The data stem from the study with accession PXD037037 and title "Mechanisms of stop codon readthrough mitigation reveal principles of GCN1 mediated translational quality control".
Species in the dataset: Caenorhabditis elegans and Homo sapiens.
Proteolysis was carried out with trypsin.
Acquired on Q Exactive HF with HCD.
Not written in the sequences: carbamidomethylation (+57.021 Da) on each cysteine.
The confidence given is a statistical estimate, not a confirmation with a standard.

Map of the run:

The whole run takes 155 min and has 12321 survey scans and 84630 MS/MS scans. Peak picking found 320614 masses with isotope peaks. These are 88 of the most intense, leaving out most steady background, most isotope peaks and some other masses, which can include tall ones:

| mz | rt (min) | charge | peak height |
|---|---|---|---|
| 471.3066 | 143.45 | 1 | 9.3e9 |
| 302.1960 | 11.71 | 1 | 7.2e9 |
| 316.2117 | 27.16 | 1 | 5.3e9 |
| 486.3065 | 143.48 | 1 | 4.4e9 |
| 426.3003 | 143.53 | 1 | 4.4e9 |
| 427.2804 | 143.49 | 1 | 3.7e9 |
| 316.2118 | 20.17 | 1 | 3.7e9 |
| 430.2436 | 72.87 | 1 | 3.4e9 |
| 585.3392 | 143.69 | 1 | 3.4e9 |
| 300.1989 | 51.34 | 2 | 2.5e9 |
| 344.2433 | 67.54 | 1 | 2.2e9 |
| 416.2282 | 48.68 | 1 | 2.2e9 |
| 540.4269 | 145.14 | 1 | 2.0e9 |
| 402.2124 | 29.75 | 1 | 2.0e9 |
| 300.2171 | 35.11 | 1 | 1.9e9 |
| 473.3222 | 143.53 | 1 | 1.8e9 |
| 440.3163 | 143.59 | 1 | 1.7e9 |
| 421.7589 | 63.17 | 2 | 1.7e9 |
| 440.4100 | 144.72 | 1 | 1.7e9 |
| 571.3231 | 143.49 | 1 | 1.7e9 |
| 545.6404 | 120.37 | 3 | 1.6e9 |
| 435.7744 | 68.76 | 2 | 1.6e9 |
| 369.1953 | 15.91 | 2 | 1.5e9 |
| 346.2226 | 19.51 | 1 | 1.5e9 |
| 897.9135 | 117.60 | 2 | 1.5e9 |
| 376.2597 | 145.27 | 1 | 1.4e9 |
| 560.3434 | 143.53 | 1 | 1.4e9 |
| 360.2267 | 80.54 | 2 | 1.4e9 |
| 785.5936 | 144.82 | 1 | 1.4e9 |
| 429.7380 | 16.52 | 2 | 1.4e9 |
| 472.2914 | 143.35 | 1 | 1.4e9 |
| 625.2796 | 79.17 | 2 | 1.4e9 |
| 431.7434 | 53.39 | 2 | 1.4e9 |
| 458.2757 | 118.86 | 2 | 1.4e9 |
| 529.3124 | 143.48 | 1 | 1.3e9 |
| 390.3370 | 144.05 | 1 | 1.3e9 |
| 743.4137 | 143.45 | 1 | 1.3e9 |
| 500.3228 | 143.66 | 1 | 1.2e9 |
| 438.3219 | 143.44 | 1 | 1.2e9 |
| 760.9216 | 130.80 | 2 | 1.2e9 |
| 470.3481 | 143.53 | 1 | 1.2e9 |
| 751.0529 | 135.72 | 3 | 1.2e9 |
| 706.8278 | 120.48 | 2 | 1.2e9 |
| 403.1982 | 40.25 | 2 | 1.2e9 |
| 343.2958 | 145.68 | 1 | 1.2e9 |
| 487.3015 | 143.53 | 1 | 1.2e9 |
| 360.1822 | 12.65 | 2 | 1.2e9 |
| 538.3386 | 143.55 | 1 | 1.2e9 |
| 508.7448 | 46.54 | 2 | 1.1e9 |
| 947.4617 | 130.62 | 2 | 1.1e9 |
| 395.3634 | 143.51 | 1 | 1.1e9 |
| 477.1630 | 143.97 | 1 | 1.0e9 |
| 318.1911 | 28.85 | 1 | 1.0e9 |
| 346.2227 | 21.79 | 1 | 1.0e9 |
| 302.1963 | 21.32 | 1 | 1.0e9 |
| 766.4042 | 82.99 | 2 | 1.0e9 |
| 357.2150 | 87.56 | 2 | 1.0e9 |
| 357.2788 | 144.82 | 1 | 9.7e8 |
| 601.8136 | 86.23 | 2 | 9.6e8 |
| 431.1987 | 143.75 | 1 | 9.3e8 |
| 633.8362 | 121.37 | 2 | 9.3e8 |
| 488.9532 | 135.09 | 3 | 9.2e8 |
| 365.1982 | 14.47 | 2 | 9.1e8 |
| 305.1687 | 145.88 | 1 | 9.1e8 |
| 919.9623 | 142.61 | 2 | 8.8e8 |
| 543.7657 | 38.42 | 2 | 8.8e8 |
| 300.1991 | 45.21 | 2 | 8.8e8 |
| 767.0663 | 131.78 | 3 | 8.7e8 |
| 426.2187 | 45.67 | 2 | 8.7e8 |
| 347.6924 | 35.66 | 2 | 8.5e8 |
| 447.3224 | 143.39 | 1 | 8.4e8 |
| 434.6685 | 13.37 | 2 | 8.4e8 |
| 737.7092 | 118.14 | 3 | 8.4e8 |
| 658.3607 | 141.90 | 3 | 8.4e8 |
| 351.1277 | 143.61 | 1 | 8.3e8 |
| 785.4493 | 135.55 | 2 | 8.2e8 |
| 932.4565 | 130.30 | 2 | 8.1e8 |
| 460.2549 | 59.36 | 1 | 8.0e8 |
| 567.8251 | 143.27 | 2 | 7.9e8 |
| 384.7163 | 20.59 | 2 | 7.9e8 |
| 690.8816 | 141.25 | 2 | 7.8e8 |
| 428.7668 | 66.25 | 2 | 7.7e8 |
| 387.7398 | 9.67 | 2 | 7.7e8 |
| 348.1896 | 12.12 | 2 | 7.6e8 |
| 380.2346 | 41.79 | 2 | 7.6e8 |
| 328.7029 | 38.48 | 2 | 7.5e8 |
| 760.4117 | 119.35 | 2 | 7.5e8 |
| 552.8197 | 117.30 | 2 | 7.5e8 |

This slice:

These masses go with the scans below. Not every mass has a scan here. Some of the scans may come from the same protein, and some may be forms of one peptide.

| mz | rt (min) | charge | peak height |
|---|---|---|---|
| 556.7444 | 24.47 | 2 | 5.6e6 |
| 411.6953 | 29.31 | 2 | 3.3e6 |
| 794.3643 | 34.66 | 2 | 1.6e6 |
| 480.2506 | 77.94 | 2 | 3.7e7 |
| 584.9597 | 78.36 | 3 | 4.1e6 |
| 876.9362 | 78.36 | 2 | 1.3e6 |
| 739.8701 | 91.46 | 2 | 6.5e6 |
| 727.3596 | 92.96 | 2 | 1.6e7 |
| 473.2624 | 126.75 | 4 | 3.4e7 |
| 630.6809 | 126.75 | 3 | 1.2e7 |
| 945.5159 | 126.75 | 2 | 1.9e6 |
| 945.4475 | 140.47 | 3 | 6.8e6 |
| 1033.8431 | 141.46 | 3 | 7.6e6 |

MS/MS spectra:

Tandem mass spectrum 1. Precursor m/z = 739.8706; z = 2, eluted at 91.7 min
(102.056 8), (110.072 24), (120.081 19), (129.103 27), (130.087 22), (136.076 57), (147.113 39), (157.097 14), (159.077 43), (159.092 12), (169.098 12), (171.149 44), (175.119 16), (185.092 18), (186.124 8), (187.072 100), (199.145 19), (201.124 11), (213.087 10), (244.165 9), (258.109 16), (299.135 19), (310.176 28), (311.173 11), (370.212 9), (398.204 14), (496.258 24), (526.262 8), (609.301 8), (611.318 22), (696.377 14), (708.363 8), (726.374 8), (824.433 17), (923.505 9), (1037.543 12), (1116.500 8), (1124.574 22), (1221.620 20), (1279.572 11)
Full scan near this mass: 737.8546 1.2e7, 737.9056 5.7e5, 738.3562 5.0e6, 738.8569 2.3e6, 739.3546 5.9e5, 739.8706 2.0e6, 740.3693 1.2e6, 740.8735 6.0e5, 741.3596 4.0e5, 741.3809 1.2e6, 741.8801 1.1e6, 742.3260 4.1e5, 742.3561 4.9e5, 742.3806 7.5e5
Rank 1: DAAPSNVQTVWYK, near certain
From: Putative serine protease pcp-1 (pcp-1, P34610)
Fragment annotation: 129.10 (y1-18), 130.09 (y1-17), 136.08 (imm. Y), 147.11 (y1), 157.10 (int. PS-28), 159.08 (a2), 159.09 (imm. W), 169.10 (int. AP), 185.09 (int. PS), 187.07 (b2), 201.12 (int. TV), 258.11 (b3), 299.14 (int. PSN), 310.18 (y2), 398.20 (int. PSNV), 496.26 (y3), 526.26 (int. PSNVQ), 611.32 (y10(2+)), 696.38 (y5), 824.43 (y6), 923.51 (y7), 1037.54 (y8), 1124.57 (y9), 1221.62 (y10)

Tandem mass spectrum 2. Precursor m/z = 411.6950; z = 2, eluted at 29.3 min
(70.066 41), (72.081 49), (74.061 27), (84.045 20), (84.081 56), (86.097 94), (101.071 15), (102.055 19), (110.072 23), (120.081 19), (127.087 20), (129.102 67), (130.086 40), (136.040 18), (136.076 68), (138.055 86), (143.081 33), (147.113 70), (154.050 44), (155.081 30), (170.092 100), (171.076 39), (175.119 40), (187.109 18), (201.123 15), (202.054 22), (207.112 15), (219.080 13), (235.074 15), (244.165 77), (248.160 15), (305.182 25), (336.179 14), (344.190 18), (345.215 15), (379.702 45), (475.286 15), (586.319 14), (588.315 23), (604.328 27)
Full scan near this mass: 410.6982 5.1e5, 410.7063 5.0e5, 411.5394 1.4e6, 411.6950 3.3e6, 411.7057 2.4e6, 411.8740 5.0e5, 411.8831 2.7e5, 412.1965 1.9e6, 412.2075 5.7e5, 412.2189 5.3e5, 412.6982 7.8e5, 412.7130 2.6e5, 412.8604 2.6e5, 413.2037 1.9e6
Rank 1: SM(ox)GWTPK, near certain
From: Putative serine protease pcp-1 (pcp-1, P34610)
Fragment annotation: 70.07 (imm. P), 74.06 (imm. T), 84.08 (imm. K-17), 129.10 (y1-18), 130.09 (y1-17), 147.11 (y1), 171.08 (b2-64), 235.07 (b2), 244.17 (y2), 345.22 (y3), 588.32 (y5)

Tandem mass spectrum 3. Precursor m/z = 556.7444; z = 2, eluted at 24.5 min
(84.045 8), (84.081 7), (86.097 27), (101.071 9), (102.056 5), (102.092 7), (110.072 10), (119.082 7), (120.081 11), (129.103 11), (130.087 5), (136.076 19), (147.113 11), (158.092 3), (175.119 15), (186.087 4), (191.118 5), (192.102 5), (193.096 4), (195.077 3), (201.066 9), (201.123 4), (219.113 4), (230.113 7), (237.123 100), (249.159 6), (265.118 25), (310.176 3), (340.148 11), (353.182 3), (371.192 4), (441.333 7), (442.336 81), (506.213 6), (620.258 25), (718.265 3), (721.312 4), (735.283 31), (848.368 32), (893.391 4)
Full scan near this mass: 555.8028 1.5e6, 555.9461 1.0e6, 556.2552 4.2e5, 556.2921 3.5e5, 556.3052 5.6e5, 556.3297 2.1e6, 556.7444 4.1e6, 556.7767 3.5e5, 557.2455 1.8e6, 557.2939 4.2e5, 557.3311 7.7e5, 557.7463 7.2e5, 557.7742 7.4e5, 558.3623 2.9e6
Rank 1: TYIDNGCNR, near certain
From: Putative serine protease pcp-1 (pcp-1, P34610)
Fragment annotation: 86.10 (imm. L/I), 136.08 (imm. Y), 158.09 (y1-17), 175.12 (y1), 237.12 (a2), 265.12 (b2), 506.21 (y4), 620.26 (y5), 735.28 (y6), 848.37 (y7)

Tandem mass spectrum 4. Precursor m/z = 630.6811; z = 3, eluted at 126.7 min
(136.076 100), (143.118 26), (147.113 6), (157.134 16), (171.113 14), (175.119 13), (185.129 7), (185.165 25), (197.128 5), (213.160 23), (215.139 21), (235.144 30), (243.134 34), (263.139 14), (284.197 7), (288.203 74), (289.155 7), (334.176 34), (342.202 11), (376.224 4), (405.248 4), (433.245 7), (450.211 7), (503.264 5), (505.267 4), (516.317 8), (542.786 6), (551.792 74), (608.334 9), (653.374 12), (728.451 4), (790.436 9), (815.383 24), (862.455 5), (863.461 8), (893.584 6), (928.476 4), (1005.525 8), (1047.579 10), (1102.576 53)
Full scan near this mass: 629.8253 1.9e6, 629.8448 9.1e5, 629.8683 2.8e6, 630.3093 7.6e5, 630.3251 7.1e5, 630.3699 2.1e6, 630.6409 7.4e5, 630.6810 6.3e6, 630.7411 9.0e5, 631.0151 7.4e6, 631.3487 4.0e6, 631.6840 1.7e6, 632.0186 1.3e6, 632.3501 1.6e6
Rank 1: GIYVLEIPGSAHHLDLR, near certain
From: Putative serine protease pcp-1 (pcp-1, P34610)
Fragment annotation: 136.08 (imm. Y), 143.12 (a2), 171.11 (b2), 175.12 (y1), 185.17 (int. VL-28), 213.16 (int. VL), 215.14 (int. LE-28), 235.14 (int. YV-28), 243.13 (int. LE), 263.14 (int. YV), 288.20 (y2), 334.18 (b3), 342.20 (int. VLE), 376.22 (int. IYV), 405.25 (a4), 433.25 (b4), 450.21 (int. PGSAH), 503.26 (y9(2+)), 505.27 (int. YVLE), 516.32 (y4), 542.79 (y10-18(2+)), 551.79 (y10(2+)), 608.33 (y11(2+)), 653.37 (y5), 790.44 (y6), 1005.53 (y9), 1102.58 (y10)

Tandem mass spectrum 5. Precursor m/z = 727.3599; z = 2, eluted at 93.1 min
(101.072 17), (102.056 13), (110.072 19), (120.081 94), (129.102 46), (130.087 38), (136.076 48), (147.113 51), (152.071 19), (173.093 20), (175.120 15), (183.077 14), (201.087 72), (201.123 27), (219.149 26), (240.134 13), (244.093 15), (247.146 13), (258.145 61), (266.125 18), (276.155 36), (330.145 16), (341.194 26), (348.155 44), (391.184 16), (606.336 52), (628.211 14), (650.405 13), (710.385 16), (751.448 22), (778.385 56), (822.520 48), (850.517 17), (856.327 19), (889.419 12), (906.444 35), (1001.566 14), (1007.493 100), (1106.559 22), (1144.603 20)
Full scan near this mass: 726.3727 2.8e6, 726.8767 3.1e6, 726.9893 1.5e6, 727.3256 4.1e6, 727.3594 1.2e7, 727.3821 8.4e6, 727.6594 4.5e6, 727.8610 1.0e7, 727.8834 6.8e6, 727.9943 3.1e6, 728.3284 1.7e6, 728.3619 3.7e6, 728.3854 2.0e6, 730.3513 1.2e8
Rank 1: EAFVTQGDAFVNR, near certain
From: CYtochrome P450 family (cyp-14a5, Q27531)
Fragment annotation: 101.07 (imm. Q), 102.06 (a1), 120.08 (imm. F), 173.09 (a2), 175.12 (y1), 183.08 (b2-18), 201.09 (b2), 201.12 (int. VT), 219.15 (int. FV-28), 244.09 (int. GDA), 247.15 (int. FV), 330.15 (b3-18), 348.16 (b3), 606.34 (y5), 778.39 (y7), 889.42 (y8-17), 906.44 (y8), 1007.49 (y9), 1106.56 (y10)

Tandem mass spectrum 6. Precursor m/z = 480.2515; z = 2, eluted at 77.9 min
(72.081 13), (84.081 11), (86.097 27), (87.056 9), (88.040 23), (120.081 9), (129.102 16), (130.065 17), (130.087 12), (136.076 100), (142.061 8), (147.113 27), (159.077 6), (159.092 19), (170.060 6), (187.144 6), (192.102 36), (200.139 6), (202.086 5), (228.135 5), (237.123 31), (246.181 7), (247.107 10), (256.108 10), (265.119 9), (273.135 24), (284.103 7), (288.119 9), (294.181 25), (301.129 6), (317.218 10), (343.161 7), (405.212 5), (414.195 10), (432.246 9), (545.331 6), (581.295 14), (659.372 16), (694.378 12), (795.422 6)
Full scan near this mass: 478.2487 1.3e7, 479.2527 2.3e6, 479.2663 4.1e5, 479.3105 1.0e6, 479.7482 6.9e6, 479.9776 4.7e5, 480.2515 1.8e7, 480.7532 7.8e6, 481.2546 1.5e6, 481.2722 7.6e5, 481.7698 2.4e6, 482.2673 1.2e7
Rank 1: NWNIDAVK, near certain
From: Putative serine protease pcp-1 (pcp-1, P34610)
Fragment annotation: 72.08 (imm. V), 84.08 (imm. K-17), 86.10 (imm. L/I), 87.06 (a1), 88.04 (imm. D), 129.10 (y1-18), 130.09 (y1-17), 147.11 (y1), 159.09 (imm. W), 246.18 (y2), 273.14 (a2), 284.10 (b2-17), 301.13 (b2), 317.22 (y3), 343.16 (int. NID), 414.20 (int. NIDA), 432.25 (y4), 545.33 (y5), 659.37 (y6)

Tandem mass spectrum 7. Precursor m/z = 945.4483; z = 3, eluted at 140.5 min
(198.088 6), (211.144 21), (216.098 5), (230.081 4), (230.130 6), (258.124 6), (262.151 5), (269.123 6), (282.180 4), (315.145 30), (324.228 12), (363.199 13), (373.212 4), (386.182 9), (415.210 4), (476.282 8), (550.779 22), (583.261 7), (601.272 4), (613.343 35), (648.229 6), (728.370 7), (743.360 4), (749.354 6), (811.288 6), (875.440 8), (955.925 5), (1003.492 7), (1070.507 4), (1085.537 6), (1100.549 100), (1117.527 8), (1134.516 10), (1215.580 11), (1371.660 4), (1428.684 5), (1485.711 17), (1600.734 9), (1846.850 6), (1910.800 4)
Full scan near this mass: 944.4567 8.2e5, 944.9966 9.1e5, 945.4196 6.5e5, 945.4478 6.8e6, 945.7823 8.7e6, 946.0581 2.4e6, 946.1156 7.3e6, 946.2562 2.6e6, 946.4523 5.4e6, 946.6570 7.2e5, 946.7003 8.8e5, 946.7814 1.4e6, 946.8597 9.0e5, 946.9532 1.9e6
Rank 1: GAWAGSAPLIYM(ox)N(deam)GGGVDPGAFDHITSR, very likely
From: Putative serine protease pcp-1 (pcp-1, P34610)
Fragment annotation: 198.09 (int. AGS-18), 211.14 (int. PL), 216.10 (int. AGS), 230.13 (y4-17(2+)), 258.12 (int. AW), 262.15 (y2), 282.18 (int. APL), 315.15 (b3), 324.23 (int. PLI), 363.20 (y3), 386.18 (b4), 476.28 (y4), 550.78 (y10(2+)), 583.26 (b7-18), 601.27 (b7), 613.34 (y5), 728.37 (y6), 743.36 (y15(2+)), 749.35 (int. PLIYM(ox)N(deam)), 875.44 (y7), 955.93 (y18(2+)), 1003.49 (y9), 1085.54 (y21-64(2+)), 1100.55 (y10), 1117.53 (y21(2+)), 1215.58 (y11), 1371.66 (y13), 1428.68 (y14), 1485.71 (y15), 1600.73 (y16)

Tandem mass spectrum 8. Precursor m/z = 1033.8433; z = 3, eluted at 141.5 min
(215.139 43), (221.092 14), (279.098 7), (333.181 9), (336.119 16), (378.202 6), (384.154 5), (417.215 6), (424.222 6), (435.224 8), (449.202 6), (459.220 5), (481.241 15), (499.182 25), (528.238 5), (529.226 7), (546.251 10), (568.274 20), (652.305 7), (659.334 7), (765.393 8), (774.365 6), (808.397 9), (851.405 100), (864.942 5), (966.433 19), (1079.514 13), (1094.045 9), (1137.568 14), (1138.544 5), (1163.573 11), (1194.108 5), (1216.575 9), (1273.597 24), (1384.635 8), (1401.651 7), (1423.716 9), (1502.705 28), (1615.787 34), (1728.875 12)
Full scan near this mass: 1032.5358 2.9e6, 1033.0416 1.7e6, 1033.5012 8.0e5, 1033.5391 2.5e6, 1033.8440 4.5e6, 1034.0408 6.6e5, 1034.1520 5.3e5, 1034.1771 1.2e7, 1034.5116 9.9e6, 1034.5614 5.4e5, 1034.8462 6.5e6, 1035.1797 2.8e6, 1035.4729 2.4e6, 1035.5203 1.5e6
Rank 1: TLYGYDLSGSSNLILTQGHLDPWSGGGYK, near certain
From: Putative serine protease pcp-1 (pcp-1, P34610)
Fragment annotation: 215.14 (b2), 221.09 (int. YG), 279.10 (int. YD), 336.12 (int. GYD), 378.20 (b3), 384.15 (int. YGY), 417.22 (b4-18), 424.22 (y4), 435.22 (b4), 449.20 (int. GYDL), 481.24 (y5), 499.18 (int. YGYD), 568.27 (y6), 808.40 (y15(2+)), 851.41 (y8), 864.94 (y16(2+)), 966.43 (y9), 1079.51 (y10), 1094.05 (y21(2+)), 1137.57 (y22(2+)), 1194.11 (y23(2+)), 1216.58 (y11), 1273.60 (y12), 1384.64 (y13-17), 1401.65 (y13), 1502.71 (y14), 1615.79 (y15), 1728.88 (y16)

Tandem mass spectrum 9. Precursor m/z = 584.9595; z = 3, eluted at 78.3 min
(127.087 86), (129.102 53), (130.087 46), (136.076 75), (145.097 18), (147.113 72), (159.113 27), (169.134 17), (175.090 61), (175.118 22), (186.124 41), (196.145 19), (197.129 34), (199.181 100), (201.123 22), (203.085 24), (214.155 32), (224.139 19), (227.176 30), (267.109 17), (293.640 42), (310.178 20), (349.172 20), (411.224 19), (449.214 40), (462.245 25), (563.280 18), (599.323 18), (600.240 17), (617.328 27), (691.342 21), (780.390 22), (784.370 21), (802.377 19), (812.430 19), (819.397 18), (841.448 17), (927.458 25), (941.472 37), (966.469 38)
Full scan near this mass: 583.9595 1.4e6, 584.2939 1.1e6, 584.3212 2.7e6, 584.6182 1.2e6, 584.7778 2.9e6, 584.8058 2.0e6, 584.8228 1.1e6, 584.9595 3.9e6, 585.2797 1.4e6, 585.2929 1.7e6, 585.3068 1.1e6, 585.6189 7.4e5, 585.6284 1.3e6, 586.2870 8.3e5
Rank 1: SVHEM(ox)LAQLEHISDK, very likely
From: CYtochrome P450 family (cyp-14a5, Q27531)
Fragment annotation: 129.10 (y1-18), 130.09 (y1-17), 147.11 (y1), 159.11 (a2), 175.09 (y3(2+)), 349.17 (y3), 599.32 (y5), 600.24 (b5), 784.37 (b7), 841.45 (y7)

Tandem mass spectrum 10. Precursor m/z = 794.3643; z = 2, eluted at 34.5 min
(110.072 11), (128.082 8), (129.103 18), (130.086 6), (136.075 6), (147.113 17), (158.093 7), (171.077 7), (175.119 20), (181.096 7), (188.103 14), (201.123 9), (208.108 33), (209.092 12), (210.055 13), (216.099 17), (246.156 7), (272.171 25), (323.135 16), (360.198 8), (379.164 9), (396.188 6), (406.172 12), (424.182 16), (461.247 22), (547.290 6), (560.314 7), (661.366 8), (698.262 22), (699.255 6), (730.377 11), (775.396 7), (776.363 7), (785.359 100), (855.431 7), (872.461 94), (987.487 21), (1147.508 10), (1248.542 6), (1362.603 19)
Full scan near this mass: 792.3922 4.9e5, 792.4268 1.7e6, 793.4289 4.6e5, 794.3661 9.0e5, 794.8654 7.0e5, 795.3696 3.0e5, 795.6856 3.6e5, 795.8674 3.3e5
Rank 1: QPNTCDPNTVTNAR, near certain
From: Putative serine protease pcp-1 (pcp-1, P34610)
Fragment annotation: 158.09 (y1-17), 175.12 (y1), 188.10 (int. NT-28), 201.12 (int. TV), 208.11 (b2-18), 209.09 (b2-17), 216.10 (int. NT), 246.16 (y2), 323.14 (b3-17), 360.20 (y3), 424.18 (b4-17), 461.25 (y4), 560.31 (y5), 661.37 (y6), 698.26 (b6-18), 775.40 (y7), 785.36 (parent-18(2+)), 855.43 (y8-17), 872.46 (y8), 987.49 (y9), 1147.51 (y10), 1248.54 (y11), 1362.60 (y12)

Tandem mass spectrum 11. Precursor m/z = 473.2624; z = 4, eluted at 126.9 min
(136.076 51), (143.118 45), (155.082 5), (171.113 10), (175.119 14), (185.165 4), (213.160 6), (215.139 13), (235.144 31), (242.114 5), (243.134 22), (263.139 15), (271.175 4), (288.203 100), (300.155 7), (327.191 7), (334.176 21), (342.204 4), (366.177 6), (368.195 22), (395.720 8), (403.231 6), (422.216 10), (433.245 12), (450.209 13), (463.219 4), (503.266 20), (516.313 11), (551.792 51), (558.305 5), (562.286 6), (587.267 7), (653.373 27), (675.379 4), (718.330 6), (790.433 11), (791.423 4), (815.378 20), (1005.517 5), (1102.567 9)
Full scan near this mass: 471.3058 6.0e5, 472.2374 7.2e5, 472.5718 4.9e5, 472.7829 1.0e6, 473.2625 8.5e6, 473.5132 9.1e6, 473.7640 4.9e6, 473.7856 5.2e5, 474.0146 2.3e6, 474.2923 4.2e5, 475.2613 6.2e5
The same neutral mass as scan 4, in a different charge state and at about the same time. The peaks in common include scan 4's y2, y4, y5, y6, y9, y9(2+), y10 and y10(2+).
Rank 1: GIYVLEIPGSAHHLDLR, near certain
From: Putative serine protease pcp-1 (pcp-1, P34610)
Fragment annotation: 136.08 (imm. Y), 143.12 (a2), 155.08 (int. PG), 171.11 (b2), 175.12 (y1), 185.17 (int. VL-28), 213.16 (int. VL), 215.14 (int. LE-28), 235.14 (int. YV-28), 242.11 (int. PGS), 243.13 (int. LE), 263.14 (int. YV), 271.18 (y2-17), 288.20 (y2), 327.19 (y5(2+)), 334.18 (b3), 342.20 (int. VLE), 366.18 (int. HLD), 368.20 (y10(3+)), 395.72 (y6(2+)), 403.23 (y3), 433.25 (b4), 450.21 (int. PGSAH), 503.27 (y9(2+)), 516.31 (y4), 551.79 (y10(2+)), 587.27 (int. PGSAHH), 653.37 (y5), 790.43 (y6), 1005.52 (y9), 1102.57 (y10)

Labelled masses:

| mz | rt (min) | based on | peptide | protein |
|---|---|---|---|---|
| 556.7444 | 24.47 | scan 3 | TYIDNGCNR | pcp-1 |
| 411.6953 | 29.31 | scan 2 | SM(ox)GWTPK | pcp-1 |
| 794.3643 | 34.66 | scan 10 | QPNTCDPNTVTNAR | pcp-1 |
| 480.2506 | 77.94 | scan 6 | NWNIDAVK | pcp-1 |
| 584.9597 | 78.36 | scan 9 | SVHEM(ox)LAQLEHISDK | cyp-14a5 |
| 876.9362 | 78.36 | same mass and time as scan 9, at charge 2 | SVHEM(ox)LAQLEHISDK | cyp-14a5 |
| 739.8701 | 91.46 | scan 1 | DAAPSNVQTVWYK | pcp-1 |
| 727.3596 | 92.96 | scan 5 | EAFVTQGDAFVNR | cyp-14a5 |
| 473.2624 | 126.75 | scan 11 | GIYVLEIPGSAHHLDLR | pcp-1 |
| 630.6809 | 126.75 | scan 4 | GIYVLEIPGSAHHLDLR | pcp-1 |
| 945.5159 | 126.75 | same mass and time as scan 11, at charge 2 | GIYVLEIPGSAHHLDLR | pcp-1 |
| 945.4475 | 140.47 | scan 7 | GAWAGSAPLIYM(ox)N(deam)GGGVDPGAFDHITSR | pcp-1 |
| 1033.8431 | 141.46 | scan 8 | TLYGYDLSGSSNLILTQGHLDPWSGGGYK | pcp-1 |

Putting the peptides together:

- Scans 1, 2, 3, 4, 6, 7, 8, 10 and 11: 8 peptides of Putative serine protease pcp-1 (pcp-1, P34610). These scans cover residues 35-47, 196-232, 416-459 and 468-498 of its 565 residues.
- Scans 5 and 9: 2 peptides of CYtochrome P450 family (cyp-14a5, Q27531). These scans cover residues 81-93 and 146-160 of its 492 residues.